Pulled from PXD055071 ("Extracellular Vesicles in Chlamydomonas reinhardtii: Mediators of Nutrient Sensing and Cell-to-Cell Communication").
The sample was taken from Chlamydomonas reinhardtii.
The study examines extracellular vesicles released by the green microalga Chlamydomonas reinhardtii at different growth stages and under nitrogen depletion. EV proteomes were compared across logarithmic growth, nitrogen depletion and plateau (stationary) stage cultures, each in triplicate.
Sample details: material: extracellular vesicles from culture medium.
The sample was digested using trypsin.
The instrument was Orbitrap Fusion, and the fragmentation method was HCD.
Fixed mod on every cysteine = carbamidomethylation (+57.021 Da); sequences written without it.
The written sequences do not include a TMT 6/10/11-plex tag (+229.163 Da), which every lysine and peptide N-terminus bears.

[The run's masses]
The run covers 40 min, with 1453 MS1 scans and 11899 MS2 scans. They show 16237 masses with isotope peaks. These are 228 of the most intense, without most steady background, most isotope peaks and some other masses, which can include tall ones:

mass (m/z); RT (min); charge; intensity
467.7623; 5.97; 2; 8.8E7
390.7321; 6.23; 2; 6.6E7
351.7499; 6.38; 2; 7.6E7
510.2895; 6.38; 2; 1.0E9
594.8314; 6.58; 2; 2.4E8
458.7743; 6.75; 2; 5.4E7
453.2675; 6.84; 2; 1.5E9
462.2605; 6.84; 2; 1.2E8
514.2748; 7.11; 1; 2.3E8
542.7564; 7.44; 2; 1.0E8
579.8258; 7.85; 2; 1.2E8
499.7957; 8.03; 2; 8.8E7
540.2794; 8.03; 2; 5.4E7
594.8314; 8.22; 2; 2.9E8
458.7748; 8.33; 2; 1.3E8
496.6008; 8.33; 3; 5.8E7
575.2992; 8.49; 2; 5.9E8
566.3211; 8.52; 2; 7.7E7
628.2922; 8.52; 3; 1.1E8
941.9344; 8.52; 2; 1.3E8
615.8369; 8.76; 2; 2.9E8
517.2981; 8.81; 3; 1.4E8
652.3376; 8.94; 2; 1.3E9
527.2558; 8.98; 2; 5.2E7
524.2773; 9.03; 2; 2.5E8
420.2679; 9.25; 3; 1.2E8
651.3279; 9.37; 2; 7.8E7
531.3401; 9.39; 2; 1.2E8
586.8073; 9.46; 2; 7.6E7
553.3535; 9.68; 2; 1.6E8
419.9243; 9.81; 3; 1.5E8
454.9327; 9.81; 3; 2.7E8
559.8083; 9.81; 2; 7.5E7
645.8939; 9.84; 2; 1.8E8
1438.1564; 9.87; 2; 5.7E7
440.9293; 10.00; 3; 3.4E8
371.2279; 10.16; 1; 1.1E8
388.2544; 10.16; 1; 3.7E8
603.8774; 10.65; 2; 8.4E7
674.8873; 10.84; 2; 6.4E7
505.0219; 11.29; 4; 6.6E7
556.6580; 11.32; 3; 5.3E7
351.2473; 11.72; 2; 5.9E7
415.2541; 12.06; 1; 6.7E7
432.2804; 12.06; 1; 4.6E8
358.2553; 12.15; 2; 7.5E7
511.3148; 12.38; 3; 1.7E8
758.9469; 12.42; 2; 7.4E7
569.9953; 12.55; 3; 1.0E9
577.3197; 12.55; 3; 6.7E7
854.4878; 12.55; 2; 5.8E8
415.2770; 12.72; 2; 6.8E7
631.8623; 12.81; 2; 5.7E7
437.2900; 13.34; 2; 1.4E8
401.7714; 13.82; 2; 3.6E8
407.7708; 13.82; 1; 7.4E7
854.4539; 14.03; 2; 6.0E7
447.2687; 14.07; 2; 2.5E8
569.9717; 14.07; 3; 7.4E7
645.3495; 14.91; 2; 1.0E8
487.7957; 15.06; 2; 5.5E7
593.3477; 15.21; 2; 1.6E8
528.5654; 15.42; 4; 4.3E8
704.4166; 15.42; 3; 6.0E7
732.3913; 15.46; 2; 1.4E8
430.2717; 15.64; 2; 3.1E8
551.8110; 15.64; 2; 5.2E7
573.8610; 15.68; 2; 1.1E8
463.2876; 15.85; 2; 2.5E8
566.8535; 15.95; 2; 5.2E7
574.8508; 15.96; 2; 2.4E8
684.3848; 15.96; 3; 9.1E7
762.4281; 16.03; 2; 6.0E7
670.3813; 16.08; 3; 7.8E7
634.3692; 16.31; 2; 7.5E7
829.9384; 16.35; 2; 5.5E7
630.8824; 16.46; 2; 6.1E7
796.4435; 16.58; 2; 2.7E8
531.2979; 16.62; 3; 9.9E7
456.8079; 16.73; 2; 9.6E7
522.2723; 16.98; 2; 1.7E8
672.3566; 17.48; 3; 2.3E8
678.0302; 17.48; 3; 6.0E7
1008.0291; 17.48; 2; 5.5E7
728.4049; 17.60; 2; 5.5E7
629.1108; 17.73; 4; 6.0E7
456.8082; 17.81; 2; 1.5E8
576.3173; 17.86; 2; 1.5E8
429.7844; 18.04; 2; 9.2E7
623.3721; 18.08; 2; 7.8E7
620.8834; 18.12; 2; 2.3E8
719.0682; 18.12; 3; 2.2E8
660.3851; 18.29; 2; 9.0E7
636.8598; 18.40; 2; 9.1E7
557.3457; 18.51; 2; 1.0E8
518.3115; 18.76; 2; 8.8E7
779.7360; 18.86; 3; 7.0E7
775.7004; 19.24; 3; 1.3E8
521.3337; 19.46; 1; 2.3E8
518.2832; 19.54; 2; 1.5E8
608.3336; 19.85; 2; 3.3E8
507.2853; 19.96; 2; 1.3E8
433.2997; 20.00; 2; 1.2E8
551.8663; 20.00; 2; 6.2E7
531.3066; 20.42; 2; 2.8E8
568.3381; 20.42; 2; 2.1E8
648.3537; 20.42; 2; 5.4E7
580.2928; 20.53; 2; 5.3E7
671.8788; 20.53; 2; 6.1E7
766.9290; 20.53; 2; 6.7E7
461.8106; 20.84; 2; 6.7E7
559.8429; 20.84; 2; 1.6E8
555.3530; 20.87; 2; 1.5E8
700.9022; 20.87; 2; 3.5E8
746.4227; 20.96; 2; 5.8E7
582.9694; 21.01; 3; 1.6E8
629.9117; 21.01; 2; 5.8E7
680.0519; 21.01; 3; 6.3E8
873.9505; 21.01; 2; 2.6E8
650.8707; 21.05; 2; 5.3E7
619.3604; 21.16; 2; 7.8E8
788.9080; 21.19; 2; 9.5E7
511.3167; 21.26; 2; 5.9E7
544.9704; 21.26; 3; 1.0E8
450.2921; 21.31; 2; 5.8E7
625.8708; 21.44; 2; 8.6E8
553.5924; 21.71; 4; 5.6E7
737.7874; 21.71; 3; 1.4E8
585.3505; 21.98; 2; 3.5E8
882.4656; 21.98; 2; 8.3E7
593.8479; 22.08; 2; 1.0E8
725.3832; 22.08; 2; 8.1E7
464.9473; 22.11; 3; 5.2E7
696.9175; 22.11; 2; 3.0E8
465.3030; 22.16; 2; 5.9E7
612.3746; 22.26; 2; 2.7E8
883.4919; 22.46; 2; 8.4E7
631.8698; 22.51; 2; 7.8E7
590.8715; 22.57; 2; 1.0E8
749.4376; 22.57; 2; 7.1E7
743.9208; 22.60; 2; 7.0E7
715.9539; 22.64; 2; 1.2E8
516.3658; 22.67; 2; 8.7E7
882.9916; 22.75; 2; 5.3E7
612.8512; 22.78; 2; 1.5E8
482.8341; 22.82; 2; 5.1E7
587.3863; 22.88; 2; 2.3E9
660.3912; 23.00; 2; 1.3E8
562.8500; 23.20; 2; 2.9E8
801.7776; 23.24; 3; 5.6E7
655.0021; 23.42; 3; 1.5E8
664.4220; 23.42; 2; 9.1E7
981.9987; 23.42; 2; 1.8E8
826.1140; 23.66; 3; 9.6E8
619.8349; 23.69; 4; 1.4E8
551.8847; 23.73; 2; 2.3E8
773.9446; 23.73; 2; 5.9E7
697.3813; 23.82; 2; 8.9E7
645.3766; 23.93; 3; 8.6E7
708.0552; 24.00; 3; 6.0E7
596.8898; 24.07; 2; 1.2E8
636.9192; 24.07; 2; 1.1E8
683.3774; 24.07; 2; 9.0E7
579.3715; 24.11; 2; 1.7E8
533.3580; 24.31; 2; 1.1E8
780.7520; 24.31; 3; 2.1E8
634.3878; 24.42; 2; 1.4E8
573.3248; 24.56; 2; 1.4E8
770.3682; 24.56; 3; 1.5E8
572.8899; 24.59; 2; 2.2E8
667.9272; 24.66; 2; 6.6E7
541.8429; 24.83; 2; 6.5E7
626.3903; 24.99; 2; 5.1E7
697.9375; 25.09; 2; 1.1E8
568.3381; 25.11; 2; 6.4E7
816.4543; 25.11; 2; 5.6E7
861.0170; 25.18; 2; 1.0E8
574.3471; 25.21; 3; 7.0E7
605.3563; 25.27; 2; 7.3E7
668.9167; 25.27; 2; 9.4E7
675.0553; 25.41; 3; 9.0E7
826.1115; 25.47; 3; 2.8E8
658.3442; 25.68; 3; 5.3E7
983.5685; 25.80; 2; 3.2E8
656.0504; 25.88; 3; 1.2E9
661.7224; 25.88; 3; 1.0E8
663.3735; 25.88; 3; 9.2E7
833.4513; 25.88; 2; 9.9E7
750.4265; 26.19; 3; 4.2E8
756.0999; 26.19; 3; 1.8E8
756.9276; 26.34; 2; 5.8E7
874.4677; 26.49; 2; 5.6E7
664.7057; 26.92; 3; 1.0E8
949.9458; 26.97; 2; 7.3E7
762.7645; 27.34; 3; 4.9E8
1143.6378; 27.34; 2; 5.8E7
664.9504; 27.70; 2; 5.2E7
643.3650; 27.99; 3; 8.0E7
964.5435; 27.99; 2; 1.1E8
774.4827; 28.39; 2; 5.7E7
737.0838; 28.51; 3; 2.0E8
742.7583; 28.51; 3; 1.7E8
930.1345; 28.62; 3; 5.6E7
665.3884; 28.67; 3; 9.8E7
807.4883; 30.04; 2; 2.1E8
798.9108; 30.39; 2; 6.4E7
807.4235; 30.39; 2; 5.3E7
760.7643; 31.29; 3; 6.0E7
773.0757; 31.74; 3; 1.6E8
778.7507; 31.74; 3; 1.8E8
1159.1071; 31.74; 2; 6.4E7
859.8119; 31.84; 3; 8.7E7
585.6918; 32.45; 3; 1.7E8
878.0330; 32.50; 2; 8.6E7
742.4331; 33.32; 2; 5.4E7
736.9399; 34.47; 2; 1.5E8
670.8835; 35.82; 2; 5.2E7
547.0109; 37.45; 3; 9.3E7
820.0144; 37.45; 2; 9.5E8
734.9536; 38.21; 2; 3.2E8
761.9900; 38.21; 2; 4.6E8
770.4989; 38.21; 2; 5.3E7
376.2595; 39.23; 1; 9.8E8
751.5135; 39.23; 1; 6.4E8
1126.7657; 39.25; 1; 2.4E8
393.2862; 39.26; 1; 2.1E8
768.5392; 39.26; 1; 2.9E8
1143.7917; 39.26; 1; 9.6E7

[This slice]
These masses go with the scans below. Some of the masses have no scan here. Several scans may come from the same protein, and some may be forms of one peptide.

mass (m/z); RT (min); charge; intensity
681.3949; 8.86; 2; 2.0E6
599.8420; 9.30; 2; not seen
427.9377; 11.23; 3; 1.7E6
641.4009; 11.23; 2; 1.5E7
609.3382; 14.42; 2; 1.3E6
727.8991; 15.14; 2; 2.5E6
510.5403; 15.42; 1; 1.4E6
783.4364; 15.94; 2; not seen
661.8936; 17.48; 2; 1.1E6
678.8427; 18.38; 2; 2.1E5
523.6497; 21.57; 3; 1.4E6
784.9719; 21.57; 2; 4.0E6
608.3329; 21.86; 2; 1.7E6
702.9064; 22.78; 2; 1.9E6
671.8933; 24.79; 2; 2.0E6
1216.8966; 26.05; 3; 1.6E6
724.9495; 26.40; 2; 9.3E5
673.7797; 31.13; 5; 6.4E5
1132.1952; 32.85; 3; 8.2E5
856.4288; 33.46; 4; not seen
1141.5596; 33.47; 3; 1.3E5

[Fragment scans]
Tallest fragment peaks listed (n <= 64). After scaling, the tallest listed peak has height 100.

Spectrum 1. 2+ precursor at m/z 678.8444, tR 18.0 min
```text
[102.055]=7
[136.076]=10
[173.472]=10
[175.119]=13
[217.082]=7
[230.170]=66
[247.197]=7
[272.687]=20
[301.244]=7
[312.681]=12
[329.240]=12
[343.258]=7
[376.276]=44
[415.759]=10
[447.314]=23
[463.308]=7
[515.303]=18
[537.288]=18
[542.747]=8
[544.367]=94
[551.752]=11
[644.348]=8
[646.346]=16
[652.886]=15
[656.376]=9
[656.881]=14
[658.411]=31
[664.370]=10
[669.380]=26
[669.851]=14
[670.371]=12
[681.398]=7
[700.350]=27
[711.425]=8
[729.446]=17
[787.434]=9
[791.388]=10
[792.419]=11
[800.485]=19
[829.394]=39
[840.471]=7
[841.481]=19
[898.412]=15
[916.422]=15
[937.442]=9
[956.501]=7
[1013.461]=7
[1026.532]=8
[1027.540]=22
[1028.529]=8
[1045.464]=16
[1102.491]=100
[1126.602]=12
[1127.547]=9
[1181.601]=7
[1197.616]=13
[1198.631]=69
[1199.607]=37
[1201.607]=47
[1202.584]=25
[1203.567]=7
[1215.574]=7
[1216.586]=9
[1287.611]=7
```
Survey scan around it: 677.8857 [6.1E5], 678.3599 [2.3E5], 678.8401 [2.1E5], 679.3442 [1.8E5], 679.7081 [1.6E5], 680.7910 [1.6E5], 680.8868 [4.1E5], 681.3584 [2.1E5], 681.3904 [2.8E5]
Matched peaks: nothing assigned
Likeliest peptide: no peptide assigned

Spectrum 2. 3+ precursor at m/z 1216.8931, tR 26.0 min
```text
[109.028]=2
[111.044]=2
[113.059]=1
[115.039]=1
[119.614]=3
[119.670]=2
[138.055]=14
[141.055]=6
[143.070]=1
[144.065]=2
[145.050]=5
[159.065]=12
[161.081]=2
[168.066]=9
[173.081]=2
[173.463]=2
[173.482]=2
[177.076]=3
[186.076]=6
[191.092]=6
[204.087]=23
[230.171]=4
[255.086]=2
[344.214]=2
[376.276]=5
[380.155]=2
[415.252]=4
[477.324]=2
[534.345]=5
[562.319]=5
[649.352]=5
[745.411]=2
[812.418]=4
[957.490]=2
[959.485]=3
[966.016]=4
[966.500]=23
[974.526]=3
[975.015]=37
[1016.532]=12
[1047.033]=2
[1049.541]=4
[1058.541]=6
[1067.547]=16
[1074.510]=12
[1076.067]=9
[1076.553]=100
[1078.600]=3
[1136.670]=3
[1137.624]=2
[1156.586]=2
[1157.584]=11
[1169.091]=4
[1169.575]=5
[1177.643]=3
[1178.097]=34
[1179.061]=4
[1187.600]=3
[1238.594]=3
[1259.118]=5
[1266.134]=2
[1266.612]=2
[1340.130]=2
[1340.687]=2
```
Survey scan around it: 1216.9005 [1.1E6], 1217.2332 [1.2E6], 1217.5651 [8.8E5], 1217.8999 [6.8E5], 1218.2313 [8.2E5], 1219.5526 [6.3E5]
Matched peaks: nothing assigned
Likeliest peptide: unassigned

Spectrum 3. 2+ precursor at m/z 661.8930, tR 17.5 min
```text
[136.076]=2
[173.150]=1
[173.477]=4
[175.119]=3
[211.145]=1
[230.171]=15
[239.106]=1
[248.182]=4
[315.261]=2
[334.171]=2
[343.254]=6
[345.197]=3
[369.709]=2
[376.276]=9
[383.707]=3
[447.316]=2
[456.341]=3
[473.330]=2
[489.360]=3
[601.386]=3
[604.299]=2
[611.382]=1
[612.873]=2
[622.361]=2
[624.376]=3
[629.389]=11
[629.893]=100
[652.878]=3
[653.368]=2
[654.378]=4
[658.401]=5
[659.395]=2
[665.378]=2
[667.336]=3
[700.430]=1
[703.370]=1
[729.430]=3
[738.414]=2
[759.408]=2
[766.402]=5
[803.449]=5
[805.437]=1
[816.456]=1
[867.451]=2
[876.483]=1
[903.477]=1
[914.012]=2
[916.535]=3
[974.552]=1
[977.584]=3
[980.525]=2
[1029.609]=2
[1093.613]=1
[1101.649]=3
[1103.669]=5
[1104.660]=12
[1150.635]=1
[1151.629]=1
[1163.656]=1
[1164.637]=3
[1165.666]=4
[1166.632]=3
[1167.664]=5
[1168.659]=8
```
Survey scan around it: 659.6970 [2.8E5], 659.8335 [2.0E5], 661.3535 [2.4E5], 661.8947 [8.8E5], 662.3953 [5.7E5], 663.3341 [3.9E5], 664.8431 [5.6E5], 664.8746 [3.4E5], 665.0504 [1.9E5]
Matched peaks: 376.276 (y1 +K), 447.316 (y2 +A), 665.378 (y4 +AM(ox)), 867.451 (y6 +SD), 980.525 (y7 +I), 343.254 (b1 +L), 456.341 (b2 +I), 658.401 (b4 +SD), 729.430 (b5 +A), 876.483 (b6 +M(ox)), 601.386 (y4-CH4SO), 803.449 (y6-CH4SO), 916.535 (y7-CH4SO), 315.261 (a1), 629.893 (precursor-CH4SO++), 652.878 (precursor-H2O++), 653.368 (precursor-NH3++), 230.171 (whole tag)
Likeliest peptide: LISDAM(ox)AK
P(correct): 90%
Source protein: Uncharacterized protein (CHLRE_07g339150v5, A8ITH8)

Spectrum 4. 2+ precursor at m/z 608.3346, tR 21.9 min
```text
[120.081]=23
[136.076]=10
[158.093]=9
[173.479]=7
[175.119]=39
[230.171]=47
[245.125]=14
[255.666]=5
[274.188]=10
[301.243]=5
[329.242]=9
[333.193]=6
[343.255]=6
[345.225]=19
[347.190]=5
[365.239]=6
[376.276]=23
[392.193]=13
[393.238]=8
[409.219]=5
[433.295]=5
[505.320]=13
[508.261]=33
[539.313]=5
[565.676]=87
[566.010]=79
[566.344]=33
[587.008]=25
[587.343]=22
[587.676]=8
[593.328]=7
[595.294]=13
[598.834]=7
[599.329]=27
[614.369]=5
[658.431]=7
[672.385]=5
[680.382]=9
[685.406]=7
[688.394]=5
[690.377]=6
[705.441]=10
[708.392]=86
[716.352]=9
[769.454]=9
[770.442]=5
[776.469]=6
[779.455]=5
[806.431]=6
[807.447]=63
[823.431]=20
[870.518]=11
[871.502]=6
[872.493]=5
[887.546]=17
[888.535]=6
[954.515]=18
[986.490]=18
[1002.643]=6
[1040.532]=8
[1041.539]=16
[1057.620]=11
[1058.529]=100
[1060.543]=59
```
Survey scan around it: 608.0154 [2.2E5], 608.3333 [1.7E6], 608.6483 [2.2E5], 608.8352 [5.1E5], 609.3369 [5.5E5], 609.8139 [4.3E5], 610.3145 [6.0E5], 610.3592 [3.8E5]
Matched peaks: 175.119 (y1 +R), 409.219 (y3 +FS), 823.431 (y7), 393.238 (b1 +Y), 508.261 (b2 +D), 595.294 (b3 +S), 807.447 (b5 +LV), 954.515 (b6 +F), 1041.539 (b7 +S), 158.093 (y1-NH3), 245.125 (y2-NH3), 392.193 (y3-NH3), 365.239 (a1), 779.455 (a5), 599.329 (precursor-H2O++), 120.081 (imm. F), 136.076 (imm. Y), 230.171 (whole tag)
Likeliest peptide: YDSLVFSR
P(correct): 99%
Source protein: Protein arginine N-methyltransferase (CHLRE_03g176550v5, A0A2K3DXG2)

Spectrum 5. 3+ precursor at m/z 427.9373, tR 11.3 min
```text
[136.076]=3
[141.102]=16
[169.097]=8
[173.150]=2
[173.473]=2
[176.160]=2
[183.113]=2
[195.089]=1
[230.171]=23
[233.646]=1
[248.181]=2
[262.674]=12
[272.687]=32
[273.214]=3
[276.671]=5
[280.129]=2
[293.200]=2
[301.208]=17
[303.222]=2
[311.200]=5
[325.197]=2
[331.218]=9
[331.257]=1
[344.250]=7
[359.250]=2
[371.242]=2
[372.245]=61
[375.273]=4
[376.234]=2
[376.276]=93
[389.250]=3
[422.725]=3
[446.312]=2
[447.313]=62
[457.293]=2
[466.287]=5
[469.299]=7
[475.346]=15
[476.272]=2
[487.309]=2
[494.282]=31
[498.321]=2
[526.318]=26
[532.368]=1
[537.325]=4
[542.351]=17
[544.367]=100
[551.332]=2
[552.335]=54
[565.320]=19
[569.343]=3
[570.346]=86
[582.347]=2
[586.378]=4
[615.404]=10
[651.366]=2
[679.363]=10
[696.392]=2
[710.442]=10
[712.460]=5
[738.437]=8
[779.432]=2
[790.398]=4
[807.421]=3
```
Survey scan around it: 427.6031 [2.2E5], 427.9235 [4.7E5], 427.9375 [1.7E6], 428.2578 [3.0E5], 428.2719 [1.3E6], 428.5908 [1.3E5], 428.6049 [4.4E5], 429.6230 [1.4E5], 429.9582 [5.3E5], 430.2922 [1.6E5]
Matched peaks: 376.276 (y1 +K), 447.313 (y2 +A), 544.367 (y3 +P), 272.687 (y3++), 615.404 (y4 +A), 712.460 (y5 +P), 301.208 (b1 +A), 372.245 (b2 +A), 469.299 (b3 +P), 570.346 (b4 +T), 738.437 (b6 +PA), 359.250 (y1-NH3), 552.335 (b4-H2O), 273.214 (a1), 344.250 (a2), 542.351 (a4), 710.442 (a6), 141.102 (int(AP-CO)), 169.097 (int(AP)), 230.171 (whole tag)
Likeliest peptide: AAPTPAPAK
P(correct): 99%
Source protein: Uncharacterized protein (CHLRE_17g735350v5, A0A2K3CRC2)

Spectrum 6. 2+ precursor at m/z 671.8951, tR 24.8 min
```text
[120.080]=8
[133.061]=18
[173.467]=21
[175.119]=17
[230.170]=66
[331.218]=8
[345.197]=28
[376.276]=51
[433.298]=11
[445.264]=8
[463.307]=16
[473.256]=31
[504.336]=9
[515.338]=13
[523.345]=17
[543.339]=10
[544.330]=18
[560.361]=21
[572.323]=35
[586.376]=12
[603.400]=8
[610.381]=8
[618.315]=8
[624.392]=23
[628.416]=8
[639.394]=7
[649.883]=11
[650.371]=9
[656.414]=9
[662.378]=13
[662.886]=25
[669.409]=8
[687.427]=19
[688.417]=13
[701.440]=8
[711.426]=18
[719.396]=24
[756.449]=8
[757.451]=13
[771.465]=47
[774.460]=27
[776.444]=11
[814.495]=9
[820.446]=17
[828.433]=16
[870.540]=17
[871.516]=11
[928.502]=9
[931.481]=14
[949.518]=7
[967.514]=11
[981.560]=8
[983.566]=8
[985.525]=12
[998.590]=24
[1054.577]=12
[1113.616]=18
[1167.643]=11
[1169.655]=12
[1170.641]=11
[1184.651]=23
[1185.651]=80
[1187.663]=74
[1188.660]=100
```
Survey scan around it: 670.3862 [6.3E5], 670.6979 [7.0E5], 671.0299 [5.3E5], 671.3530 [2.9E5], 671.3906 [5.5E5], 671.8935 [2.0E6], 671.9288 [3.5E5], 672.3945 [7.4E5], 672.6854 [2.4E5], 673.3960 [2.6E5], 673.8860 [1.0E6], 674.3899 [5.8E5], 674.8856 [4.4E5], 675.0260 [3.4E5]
Matched peaks: 376.276 (y1 +K), 523.345 (y2 +F), 624.392 (y3 +T), 771.465 (y4 +F), 870.540 (y5 +V), 998.590 (y6 +Q), 345.197 (b1 +D), 473.256 (b2 +Q), 572.323 (b3 +V), 719.396 (b4 +F), 820.446 (b5 +T), 967.514 (b6 +F), 981.560 (y6-NH3), 445.264 (a2), 544.330 (a3), 662.886 (precursor-H2O++), 120.080 (imm. F), 230.170 (whole tag)
Likeliest peptide: DQVFTFK
P(correct): 99%
Source protein: HYR domain-containing protein (CHLRE_04g223650v5, A0A2K3DUE7)

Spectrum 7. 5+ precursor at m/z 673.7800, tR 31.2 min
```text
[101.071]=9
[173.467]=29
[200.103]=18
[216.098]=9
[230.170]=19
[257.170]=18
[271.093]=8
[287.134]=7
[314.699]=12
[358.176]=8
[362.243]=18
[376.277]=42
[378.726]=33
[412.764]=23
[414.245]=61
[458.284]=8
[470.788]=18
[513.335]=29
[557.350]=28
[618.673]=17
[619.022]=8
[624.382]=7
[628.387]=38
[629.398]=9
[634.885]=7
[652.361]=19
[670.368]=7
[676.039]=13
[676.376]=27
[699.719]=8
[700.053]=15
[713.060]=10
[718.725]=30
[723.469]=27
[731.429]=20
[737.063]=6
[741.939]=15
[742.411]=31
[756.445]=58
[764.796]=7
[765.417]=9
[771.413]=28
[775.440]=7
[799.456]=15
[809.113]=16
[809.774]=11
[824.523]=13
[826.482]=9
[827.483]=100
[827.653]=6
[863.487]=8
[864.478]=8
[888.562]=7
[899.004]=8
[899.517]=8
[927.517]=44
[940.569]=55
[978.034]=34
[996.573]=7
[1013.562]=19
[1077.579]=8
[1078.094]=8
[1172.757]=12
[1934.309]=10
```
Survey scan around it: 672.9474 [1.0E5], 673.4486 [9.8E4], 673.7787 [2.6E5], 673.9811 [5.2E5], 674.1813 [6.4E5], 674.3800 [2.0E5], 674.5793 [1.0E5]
Matched peaks: 376.277 (y1 +K), 513.335 (y2 +H), 257.170 (y2++), 723.469 (y4 +PL), 362.243 (y4++), 824.523 (y5 +T), 412.764 (y5++), 996.573 (y7 +GD), 741.939 (y9++ +KE), 799.456 (y10++ +D), 863.487 (y11++ +Q), 899.004 (y12++ +A), 927.517 (y13++ +G), 618.673 (y13+++), 978.034 (y14++ +T), 652.361 (y14+++), 1013.562 (y15++ +A), 676.039 (y15+++), 699.719 (y16+++ +A), 1077.579 (y17++ +G), 718.725 (y17+++), 742.411 (y18+++ +A), 771.413 (y19+++ +S), 809.113 (y20+++ +L), 458.284 (b2 +VE), 557.350 (b3 +V), 628.387 (b4 +A), 756.445 (b5 +Q), 827.483 (b6 +A), 940.569 (b7 +L), 670.368 (precursor-NH3^5), 200.103 (int(AQ)), 216.098 (int(SAG)), 287.134 (int(SAGA)), 101.071 (imm. Q), 230.170 (whole tag), 676.376 (y15+++ isotope), 700.053 (y16+++ isotope)
Likeliest peptide: VEVAQALLSAGAATGAQDKEGDTPLHK
P(correct): 99%
Source protein: Uncharacterized protein (CHLRE_17g735350v5, A0A2K3CRC2)

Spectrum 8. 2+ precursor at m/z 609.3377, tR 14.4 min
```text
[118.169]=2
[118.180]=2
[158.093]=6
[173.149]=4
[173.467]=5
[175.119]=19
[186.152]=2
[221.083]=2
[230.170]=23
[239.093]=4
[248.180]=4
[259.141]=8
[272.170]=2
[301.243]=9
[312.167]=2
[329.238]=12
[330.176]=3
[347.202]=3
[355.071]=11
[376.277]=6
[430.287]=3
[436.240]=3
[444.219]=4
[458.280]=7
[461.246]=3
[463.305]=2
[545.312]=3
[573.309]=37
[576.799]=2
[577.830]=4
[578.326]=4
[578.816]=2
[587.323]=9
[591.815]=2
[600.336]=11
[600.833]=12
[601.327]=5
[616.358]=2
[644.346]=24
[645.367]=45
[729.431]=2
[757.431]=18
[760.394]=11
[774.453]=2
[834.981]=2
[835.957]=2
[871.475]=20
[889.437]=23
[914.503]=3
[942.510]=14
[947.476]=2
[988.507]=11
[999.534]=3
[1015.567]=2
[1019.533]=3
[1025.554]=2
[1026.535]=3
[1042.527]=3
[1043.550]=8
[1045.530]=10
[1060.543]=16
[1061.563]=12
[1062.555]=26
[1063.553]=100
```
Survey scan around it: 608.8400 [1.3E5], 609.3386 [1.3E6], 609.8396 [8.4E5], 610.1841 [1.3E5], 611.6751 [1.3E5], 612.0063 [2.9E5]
Matched peaks: 175.119 (y1 +R), 347.202 (y3 +AT), 461.246 (y4 +N), 645.367 (y6 +AL), 760.394 (y7 +D), 889.437 (y8 +E), 329.238 (b1 +V), 458.280 (b2 +E), 573.309 (b3 +D), 644.346 (b4 +A), 757.431 (b5 +L), 871.475 (b6 +N), 942.510 (b7 +A), 1043.550 (b8 +T), 158.093 (y1-NH3), 259.141 (y2-NH3), 330.176 (y3-NH3), 444.219 (y4-NH3), 1025.554 (b8-H2O), 1026.535 (b8-NH3), 301.243 (a1), 430.287 (a2), 545.312 (a3), 729.431 (a5), 1015.567 (a8), 600.336 (precursor-H2O++), 230.170 (whole tag), 600.833 (precursor-H2O++ isotope)
Likeliest peptide: VEDALNATR
P(correct): 99%
Source protein: a variant or close relative of Uncharacterized protein (CHLRE_07g339150v5, A8ITH8)

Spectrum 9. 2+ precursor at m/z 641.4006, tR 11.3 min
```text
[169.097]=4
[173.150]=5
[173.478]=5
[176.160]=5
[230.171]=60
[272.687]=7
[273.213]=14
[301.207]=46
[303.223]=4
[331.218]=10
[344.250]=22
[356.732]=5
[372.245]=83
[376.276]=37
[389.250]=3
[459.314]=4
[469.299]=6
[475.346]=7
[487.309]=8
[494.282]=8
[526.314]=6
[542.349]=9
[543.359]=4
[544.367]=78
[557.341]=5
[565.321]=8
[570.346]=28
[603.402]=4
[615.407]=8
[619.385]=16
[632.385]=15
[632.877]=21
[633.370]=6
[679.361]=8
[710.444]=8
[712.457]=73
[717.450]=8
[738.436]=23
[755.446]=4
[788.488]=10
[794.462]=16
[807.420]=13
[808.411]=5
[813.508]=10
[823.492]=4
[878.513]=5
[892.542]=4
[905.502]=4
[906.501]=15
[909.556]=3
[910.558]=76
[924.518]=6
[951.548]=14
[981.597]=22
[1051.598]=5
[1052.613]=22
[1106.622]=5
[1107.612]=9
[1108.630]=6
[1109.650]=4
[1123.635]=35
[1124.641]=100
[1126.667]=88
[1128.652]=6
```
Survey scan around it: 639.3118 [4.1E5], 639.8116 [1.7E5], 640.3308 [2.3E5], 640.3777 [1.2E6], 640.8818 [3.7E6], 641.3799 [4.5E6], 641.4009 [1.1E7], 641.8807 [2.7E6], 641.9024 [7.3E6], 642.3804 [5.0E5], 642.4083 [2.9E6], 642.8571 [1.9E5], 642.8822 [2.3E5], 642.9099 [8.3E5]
Same neutral mass as scan 5, in a different charge state and at about the same time. The peaks in common include that scan's b2, b3, b4, b6, y1, y3, y4 and y5.
Matched peaks: 376.276 (y1 +K), 544.367 (y3 +PA), 615.407 (y4 +A), 712.457 (y5 +P), 356.732 (y5++), 813.508 (y6 +T), 910.558 (y7 +P), 981.597 (y8 +A), 301.207 (b1 +A), 372.245 (b2 +A), 469.299 (b3 +P), 570.346 (b4 +T), 738.436 (b6 +PA), 892.542 (y7-H2O), 273.213 (a1), 344.250 (a2), 542.349 (a4), 710.444 (a6), 169.097 (int(AP)), 230.171 (whole tag)
Likeliest peptide: AAPTPAPAK
P(correct): 99%
Source protein: Uncharacterized protein (CHLRE_17g735350v5, A0A2K3CRC2)

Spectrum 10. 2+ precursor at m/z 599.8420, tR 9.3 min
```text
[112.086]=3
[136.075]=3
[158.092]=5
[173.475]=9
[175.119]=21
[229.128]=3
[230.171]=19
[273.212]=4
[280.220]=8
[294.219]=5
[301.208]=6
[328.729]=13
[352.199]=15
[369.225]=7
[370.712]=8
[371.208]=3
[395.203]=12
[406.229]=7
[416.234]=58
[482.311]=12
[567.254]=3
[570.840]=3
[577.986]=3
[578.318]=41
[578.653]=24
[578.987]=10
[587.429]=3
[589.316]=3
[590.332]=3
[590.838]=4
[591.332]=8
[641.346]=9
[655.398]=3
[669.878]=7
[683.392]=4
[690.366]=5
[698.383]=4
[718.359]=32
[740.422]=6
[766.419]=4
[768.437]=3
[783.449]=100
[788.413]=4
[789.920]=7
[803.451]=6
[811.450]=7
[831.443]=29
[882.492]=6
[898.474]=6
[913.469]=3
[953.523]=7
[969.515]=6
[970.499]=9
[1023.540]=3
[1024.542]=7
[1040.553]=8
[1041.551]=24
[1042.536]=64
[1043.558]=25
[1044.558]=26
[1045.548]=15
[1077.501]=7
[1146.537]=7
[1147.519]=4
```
Matched peaks: 175.119 (y1 +R), 783.449 (y8), 898.474 (y9 +D), 301.208 (b1 +A), 416.234 (b2 +D), 641.346 (b4 +PQ), 740.422 (b5 +V), 811.450 (b6 +A), 882.492 (b7 +A), 953.523 (b8 +A), 158.092 (y1-NH3), 229.128 (y2-NH3), 371.208 (y4-NH3), 766.419 (y8-NH3), 273.212 (a1), 590.838 (precursor-H2O++), 591.332 (precursor-NH3++), 112.086 (imm. R-NH3), 230.171 (whole tag)
Likeliest peptide: ADPQVAAAAR
P(correct): 99%
Source protein: CSN8/PSMD8/EIF3K domain-containing protein (CHLRE_14g608850v5, A0A2K3CX68)

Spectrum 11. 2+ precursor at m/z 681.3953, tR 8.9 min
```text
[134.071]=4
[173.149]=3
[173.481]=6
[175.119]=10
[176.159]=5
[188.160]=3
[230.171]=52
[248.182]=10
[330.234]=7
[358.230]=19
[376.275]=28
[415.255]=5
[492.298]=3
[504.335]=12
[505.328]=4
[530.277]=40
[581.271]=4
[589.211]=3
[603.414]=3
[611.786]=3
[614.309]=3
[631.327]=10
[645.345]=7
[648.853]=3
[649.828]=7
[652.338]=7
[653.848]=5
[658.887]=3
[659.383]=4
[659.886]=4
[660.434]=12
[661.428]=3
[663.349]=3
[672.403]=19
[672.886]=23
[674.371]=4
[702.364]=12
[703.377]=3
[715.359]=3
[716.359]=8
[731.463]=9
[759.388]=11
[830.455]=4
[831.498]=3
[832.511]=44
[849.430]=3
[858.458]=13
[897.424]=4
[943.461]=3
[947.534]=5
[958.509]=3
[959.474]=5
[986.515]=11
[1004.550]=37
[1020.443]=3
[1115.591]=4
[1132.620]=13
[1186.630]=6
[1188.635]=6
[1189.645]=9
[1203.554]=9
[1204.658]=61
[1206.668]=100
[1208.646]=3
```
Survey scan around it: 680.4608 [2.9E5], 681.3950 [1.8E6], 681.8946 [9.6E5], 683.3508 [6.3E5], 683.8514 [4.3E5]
Matched peaks: 376.275 (y1 +K), 504.335 (y2 +Q), 603.414 (y3 +V), 660.434 (y4 +G), 731.463 (y5 +A), 832.511 (y6 +T), 947.534 (y7 +D), 1004.550 (y8 +G), 358.230 (b1 +Q), 415.255 (b2 +G), 530.277 (b3 +D), 631.327 (b4 +T), 702.364 (b5 +A), 759.388 (b6 +G), 858.458 (b7 +V), 986.515 (b8 +Q), 614.309 (b4-NH3), 330.234 (a1), 674.371 (a5), 830.455 (a7), 672.886 (precursor-NH3++), 230.171 (whole tag)
Likeliest peptide: QGDTAGVQK
P(correct): 99%
Source protein: Uncharacterized protein (CHLRE_17g735350v5, A0A2K3CRC2)

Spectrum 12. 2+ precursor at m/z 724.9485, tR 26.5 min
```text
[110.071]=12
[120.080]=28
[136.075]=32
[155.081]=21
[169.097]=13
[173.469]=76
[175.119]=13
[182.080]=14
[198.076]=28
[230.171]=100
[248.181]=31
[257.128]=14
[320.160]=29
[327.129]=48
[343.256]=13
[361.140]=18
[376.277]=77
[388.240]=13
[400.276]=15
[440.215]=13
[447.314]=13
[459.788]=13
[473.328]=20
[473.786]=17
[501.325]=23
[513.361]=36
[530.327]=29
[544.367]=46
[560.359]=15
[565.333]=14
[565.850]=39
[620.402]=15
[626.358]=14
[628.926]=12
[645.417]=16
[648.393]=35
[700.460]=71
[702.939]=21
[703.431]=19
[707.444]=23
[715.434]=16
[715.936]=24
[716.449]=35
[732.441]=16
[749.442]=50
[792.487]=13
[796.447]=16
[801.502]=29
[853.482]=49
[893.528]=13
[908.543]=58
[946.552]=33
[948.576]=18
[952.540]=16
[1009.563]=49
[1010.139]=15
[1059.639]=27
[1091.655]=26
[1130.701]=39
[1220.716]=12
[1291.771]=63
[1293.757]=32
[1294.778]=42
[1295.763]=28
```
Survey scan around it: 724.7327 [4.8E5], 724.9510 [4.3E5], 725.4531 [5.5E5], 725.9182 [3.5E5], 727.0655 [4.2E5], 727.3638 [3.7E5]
Matched peaks: 376.277 (y1 +K), 700.460 (y4 +PLN), 801.502 (y5 +T), 948.576 (y6 +F), 388.240 (b2 +GT), 501.325 (b3 +L), 648.393 (b4 +F), 749.442 (b5 +T), 473.328 (a3), 620.402 (a4), 120.080 (imm. F), 230.171 (whole tag)
Likeliest peptide: GTLFTPLNK
P(correct): 95%
Source protein: Isopropylmalate dehydrogenase-like domain-containing protein (CHLRE_17g728800v5, A8J6V1)

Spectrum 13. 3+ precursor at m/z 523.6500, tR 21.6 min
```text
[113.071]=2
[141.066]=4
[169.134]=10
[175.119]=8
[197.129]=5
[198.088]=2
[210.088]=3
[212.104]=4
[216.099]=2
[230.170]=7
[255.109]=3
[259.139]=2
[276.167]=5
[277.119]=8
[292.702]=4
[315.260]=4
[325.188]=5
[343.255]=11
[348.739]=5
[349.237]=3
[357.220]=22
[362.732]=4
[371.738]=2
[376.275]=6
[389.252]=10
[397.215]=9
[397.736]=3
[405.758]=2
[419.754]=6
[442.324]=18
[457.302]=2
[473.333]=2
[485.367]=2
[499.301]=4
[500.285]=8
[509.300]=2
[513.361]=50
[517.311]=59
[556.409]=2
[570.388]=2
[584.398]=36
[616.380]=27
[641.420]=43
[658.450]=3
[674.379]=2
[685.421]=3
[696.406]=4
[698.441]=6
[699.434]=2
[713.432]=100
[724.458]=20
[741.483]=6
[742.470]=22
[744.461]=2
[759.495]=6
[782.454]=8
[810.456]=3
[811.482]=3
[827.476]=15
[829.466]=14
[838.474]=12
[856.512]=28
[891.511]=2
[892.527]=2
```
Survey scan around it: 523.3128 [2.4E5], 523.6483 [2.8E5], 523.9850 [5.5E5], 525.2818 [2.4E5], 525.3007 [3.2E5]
Matched peaks: 175.119 (y1 +R), 276.167 (y2 +T), 389.252 (y3 +L), 517.311 (y4 +Q), 616.380 (y5 +V), 713.432 (y6 +P), 357.220 (y6++), 827.476 (y7 +N), 343.255 (b1 +I), 442.324 (b2 +V), 513.361 (b3 +A), 584.398 (b4 +A), 641.420 (b5 +G), 742.470 (b6 +T), 856.512 (b7 +N), 259.139 (y2-NH3), 499.301 (y4-H2O), 500.285 (y4-NH3), 696.406 (y6-NH3), 810.456 (y7-NH3), 724.458 (b6-H2O), 315.260 (a1), 485.367 (a3), 169.134 (int(PV-CO)), 197.129 (int(PV)), 198.088 (int(TN-H2O)), 212.104 (int(NP)), 216.099 (int(TN)), 325.188 (int(PVQ)), 230.170 (whole tag)
Likeliest peptide: IVAAGTNPVQLTR
P(correct): 99%
Source protein: Uncharacterized protein (CHLRE_07g339150v5, A8ITH8)

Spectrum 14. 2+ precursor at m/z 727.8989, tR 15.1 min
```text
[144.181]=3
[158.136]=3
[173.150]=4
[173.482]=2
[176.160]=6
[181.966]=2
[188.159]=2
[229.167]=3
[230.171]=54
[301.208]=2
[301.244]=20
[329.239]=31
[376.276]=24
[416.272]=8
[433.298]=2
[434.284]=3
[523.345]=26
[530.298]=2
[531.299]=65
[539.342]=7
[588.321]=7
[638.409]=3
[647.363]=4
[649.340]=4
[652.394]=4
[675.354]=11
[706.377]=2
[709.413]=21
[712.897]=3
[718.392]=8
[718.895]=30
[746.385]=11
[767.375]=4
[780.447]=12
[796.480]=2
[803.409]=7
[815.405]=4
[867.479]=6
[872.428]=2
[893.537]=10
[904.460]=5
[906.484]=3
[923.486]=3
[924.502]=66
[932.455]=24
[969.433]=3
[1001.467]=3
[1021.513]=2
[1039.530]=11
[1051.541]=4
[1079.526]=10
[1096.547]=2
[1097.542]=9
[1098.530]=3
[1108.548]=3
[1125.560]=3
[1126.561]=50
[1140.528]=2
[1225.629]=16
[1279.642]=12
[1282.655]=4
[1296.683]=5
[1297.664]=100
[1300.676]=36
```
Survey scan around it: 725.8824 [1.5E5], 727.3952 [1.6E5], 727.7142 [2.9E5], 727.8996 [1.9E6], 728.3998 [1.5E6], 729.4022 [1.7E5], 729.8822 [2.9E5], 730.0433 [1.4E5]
Matched peaks: 376.276 (y1 +K), 523.345 (y2 +F), 652.394 (y3 +E), 709.413 (y4 +G), 780.447 (y5 +A), 867.479 (y6 +S), 924.502 (y7 +G), 1039.530 (y8 +D), 1126.561 (y9 +S), 329.239 (b1 +V), 416.272 (b2 +S), 531.299 (b3 +D), 588.321 (b4 +G), 675.354 (b5 +S), 746.385 (b6 +A), 803.409 (b7 +G), 932.455 (b8 +E), 1079.526 (b9 +F), 906.484 (y7-H2O), 1021.513 (y8-H2O), 1108.548 (y9-H2O), 301.244 (a1), 718.392 (a6), 904.460 (a8), 718.895 (precursor-H2O++), 230.171 (whole tag)
Likeliest peptide: VSDGSAGEFK
P(correct): 99%
Source protein: Calreticulin (Q9STD3)

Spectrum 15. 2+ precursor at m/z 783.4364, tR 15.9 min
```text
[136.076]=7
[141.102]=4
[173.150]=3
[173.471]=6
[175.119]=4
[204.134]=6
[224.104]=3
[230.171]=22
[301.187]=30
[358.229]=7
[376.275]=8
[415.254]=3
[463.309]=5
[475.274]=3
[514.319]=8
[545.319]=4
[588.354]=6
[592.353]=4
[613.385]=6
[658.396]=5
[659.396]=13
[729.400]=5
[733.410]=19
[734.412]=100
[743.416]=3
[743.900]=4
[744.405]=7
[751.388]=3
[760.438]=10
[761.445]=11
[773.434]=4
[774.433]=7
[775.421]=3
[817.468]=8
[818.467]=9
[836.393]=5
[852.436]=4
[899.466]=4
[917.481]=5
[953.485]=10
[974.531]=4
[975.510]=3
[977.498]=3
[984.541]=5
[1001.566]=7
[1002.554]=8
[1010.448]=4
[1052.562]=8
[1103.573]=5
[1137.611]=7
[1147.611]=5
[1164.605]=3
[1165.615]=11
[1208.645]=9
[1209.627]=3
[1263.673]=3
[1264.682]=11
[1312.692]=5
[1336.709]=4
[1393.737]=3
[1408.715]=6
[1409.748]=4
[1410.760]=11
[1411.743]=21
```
Matched peaks: 376.275 (y1 +K), 463.309 (y2 +S), 592.353 (y3 +E), 852.436 (y5 +ME), 953.485 (y6 +T), 1052.562 (y7 +V), 1208.645 (y9 +GV), 358.229 (b1 +Q), 415.254 (b2 +G), 514.319 (b3 +V), 613.385 (b4 +V), 974.531 (b7 +TME), 1103.573 (b8 +E), 774.433 (precursor-H2O++), 230.171 (whole tag)
Likeliest peptide: QGVVTMEESK
P(correct): 99%
Source protein: Uncharacterized protein (CHLRE_07g339150v5, A8ITH8)

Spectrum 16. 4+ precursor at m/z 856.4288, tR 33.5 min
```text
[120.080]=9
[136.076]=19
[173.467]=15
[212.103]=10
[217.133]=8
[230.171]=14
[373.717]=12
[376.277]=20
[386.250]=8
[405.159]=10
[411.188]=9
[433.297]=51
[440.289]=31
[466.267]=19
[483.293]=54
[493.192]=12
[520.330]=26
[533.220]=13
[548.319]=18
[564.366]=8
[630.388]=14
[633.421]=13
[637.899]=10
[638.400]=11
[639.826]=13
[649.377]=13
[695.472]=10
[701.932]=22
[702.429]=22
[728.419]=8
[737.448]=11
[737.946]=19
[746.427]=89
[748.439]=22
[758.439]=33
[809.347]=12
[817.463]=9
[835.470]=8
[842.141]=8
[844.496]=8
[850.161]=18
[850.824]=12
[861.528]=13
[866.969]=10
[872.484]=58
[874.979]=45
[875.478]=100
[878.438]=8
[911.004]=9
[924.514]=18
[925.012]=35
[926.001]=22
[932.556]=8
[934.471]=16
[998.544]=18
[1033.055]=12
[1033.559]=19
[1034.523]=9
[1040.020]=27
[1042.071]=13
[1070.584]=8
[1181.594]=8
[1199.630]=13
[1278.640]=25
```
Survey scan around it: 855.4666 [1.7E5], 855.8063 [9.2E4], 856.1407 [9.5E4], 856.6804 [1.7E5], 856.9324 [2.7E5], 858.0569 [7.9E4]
Matched peaks: 376.277 (y1 +K), 433.297 (y2 +G), 548.319 (y3 +D), 649.377 (y4 +T), 746.427 (y5 +P), 373.717 (y5++), 1034.523 (y7 +CQ), 1181.594 (y8 +F), 1278.640 (y9 +P), 639.826 (y9++), 630.388 (b4), 758.439 (b5 +Q), 872.484 (b6 +N), 1070.584 (b8 +PT), 1199.630 (b9 +E), 728.419 (y5-H2O), 405.159 (int(PFC)), 533.220 (int(PFCQ)), 120.080 (imm. F), 136.076 (imm. Y), 230.171 (whole tag)
Likeliest peptide: VGPFQNPTETYQYYNLPFCQPTDGK
P(correct): 99%
Source protein: Transmembrane 9 superfamily member (CHLRE_16g675958v5, A0A2K3CTZ8)

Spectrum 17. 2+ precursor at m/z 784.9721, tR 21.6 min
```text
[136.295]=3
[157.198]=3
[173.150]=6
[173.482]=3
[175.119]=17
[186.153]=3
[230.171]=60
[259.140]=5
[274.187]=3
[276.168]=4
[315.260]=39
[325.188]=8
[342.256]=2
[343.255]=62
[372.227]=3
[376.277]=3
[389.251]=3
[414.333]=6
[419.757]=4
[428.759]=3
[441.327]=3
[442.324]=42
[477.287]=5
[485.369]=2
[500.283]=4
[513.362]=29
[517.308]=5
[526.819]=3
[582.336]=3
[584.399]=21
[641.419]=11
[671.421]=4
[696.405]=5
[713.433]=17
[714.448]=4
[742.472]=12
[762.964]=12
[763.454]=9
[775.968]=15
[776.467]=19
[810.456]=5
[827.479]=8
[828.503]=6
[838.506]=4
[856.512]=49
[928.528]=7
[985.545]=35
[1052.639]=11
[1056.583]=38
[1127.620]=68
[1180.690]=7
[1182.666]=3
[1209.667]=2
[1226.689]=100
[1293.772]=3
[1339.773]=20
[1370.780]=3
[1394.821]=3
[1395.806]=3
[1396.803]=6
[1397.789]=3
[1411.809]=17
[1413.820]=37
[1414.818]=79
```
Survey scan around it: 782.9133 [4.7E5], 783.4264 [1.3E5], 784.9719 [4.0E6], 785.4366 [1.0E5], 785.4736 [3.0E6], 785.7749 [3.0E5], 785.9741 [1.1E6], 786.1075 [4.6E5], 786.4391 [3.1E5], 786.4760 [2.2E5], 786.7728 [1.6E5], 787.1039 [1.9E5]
Same neutral mass as scan 13, in a different charge state and at about the same time. The peaks in common include scan 13's b6, b7, y1, y2, y3, y4, y6 and y7.
Matched peaks: 175.119 (y1 +R), 276.168 (y2 +T), 389.251 (y3 +L), 517.308 (y4 +Q), 713.433 (y6 +PV), 827.479 (y7 +N), 928.528 (y8 +T), 985.545 (y9 +G), 1056.583 (y10 +A), 1127.620 (y11 +A), 1226.689 (y12 +V), 343.255 (b1 +I), 442.324 (b2 +V), 513.362 (b3 +A), 584.399 (b4 +A), 641.419 (b5 +G), 742.472 (b6 +T), 856.512 (b7 +N), 1052.639 (b9 +PV), 1180.690 (b10 +Q), 1293.772 (b11 +L), 1394.821 (b12 +T), 259.140 (y2-NH3), 372.227 (y3-NH3), 500.283 (y4-NH3), 696.405 (y6-NH3), 810.456 (y7-NH3), 1209.667 (y12-NH3), 838.506 (b7-H2O), 315.260 (a1), 414.333 (a2), 485.369 (a3), 775.968 (precursor-H2O++), 776.467 (precursor-NH3++), 325.188 (int(PVQ)), 230.171 (whole tag)
Likeliest peptide: IVAAGTNPVQLTR
P(correct): 99%
Source protein: Uncharacterized protein (CHLRE_07g339150v5, A8ITH8)

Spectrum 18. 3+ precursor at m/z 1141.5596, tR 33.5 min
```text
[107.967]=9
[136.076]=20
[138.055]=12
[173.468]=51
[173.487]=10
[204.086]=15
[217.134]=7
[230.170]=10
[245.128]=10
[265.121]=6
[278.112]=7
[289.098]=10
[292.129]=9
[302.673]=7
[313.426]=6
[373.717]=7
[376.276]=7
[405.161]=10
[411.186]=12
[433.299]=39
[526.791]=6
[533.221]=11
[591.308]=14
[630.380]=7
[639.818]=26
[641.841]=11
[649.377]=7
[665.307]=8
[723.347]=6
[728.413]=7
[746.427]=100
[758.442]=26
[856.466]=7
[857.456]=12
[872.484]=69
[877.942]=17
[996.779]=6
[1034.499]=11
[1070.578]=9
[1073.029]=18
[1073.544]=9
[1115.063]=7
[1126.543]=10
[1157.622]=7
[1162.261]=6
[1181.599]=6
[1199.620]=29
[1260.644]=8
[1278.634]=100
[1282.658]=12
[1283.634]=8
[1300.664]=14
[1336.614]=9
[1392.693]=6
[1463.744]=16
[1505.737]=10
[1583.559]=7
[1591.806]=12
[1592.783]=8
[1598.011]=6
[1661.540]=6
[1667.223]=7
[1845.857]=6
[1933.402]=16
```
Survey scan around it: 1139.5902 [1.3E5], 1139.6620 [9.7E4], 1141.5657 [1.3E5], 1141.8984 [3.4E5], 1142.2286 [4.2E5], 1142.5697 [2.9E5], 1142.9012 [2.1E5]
Same neutral mass as scan 16, at another charge and at about the same time. Recurring here: scan 16's y2, y4, y5, y5++, y7, y8, y9 and y9++.
Matched peaks: 376.276 (y1 +K), 433.299 (y2 +G), 649.377 (y4 +TD), 746.427 (y5 +P), 373.717 (y5++), 1034.499 (y7 +CQ), 1181.599 (y8 +F), 1278.634 (y9 +P), 639.818 (y9++), 1505.737 (y11 +NL), 630.380 (b4), 758.442 (b5 +Q), 872.484 (b6 +N), 1070.578 (b8 +PT), 1199.620 (b9 +E), 1300.664 (b10 +T), 1463.744 (b11 +Y), 1591.806 (b12 +Q), 728.413 (y5-H2O), 856.466 (y6-H2O), 857.456 (y6-NH3), 1260.644 (y9-H2O), 1282.658 (b10-H2O), 1283.634 (b10-NH3), 217.134 (int(PF-CO)), 245.128 (int(PF)), 265.121 (int(TY)), 278.112 (int(YN)), 289.098 (int(CQ)), 292.129 (int(YQ)), 405.161 (int(PFC)), 533.221 (int(PFCQ)), 136.076 (imm. Y), 230.170 (whole tag)
Likeliest peptide: VGPFQNPTETYQYYNLPFCQPTDGK
P(correct): 90%
Source protein: Transmembrane 9 superfamily member (CHLRE_16g675958v5, A0A2K3CTZ8)

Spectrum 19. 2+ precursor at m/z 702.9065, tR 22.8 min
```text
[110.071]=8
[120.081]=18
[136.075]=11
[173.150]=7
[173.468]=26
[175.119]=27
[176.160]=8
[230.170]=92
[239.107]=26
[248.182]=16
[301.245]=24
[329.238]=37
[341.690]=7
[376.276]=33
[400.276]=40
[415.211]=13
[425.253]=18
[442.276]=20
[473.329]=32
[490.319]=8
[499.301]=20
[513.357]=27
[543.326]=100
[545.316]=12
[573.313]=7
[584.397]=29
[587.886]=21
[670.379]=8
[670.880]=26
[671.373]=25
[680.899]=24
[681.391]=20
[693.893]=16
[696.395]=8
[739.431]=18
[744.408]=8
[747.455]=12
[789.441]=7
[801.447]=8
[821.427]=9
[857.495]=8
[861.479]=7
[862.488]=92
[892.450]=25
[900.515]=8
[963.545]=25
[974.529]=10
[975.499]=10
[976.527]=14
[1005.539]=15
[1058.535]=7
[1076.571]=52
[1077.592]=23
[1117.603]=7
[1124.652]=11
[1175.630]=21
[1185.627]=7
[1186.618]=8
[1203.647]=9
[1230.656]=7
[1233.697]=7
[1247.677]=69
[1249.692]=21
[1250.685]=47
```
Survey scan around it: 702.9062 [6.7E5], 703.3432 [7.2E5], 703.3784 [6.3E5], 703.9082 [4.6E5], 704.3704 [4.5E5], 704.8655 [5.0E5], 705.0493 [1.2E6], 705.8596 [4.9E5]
Matched peaks: 175.119 (y1 +R), 442.276 (y4 +PGL), 543.326 (y5 +T), 821.427 (y7 +YD), 892.450 (y8 +A), 1005.539 (y9 +L), 1076.571 (y10 +A), 329.238 (b1 +V), 400.276 (b2 +A), 513.357 (b3 +L), 584.397 (b4 +A), 747.455 (b5 +Y), 862.488 (b6 +D), 963.545 (b7 +T), 1117.603 (b9 +PG), 425.253 (y4-NH3), 301.245 (a1), 693.893 (precursor-H2O++), 136.075 (imm. Y), 230.170 (whole tag)
Likeliest peptide: VALAYDTPGLR
P(correct): 99%
Source protein: LysM domain-containing protein (CHLRE_17g736100v5, A0A2K3CRE5)

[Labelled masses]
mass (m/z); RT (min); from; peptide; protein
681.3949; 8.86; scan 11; QGDTAGVQK; Uncharacterized protein (A0A2K3CRC2)
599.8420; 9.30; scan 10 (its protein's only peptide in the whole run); ADPQVAAAAR; CSN8/PSMD8/EIF3K domain-containing protein (A0A2K3CX68) (rests on one peptide)
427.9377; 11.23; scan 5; AAPTPAPAK; Uncharacterized protein (A0A2K3CRC2)
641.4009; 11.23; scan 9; AAPTPAPAK; Uncharacterized protein (A0A2K3CRC2)
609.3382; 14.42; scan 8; VEDALNATR; a variant or close relative of Uncharacterized protein (A8ITH8)
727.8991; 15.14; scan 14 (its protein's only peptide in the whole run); VSDGSAGEFK; Calreticulin (Q9STD3) (rests on one peptide)
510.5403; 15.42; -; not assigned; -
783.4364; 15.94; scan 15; QGVVTMEESK; Uncharacterized protein (A8ITH8)
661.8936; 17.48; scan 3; LISDAM(ox)AK; Uncharacterized protein (A8ITH8)
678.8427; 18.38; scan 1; not assigned; -
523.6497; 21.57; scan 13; IVAAGTNPVQLTR; Uncharacterized protein (A8ITH8)
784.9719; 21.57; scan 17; IVAAGTNPVQLTR; Uncharacterized protein (A8ITH8)
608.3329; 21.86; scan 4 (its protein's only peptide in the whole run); YDSLVFSR; Protein arginine N-methyltransferase (A0A2K3DXG2) (rests on one peptide)
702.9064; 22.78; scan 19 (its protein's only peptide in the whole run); VALAYDTPGLR; LysM domain-containing protein (A0A2K3CRE5) (rests on one peptide)
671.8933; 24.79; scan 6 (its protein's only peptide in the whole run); DQVFTFK; HYR domain-containing protein (A0A2K3DUE7) (rests on one peptide)
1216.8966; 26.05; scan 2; not assigned; -
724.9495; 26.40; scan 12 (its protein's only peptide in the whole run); GTLFTPLNK; Isopropylmalate dehydrogenase-like domain-containing protein (A8J6V1) (rests on one peptide)
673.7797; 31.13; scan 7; VEVAQALLSAGAATGAQDKEGDTPLHK; Uncharacterized protein (A0A2K3CRC2)
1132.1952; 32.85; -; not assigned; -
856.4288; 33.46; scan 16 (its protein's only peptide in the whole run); VGPFQNPTETYQYYNLPFCQPTDGK; Transmembrane 9 superfamily member (A0A2K3CTZ8) (rests on one peptide)
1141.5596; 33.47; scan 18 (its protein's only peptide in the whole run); VGPFQNPTETYQYYNLPFCQPTDGK; Transmembrane 9 superfamily member (A0A2K3CTZ8) (rests on one peptide)

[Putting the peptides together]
- Scans 3, 8, 13, 15 and 17: 4 peptides of Uncharacterized protein (CHLRE_07g339150v5, A8ITH8) or of its close relatives.
- Scans 5, 7, 9 and 11: 3 peptides of Uncharacterized protein (CHLRE_17g735350v5, A0A2K3CRC2). These scans cover residues 12-20, 92-100 and 295-321 of its 371 residues.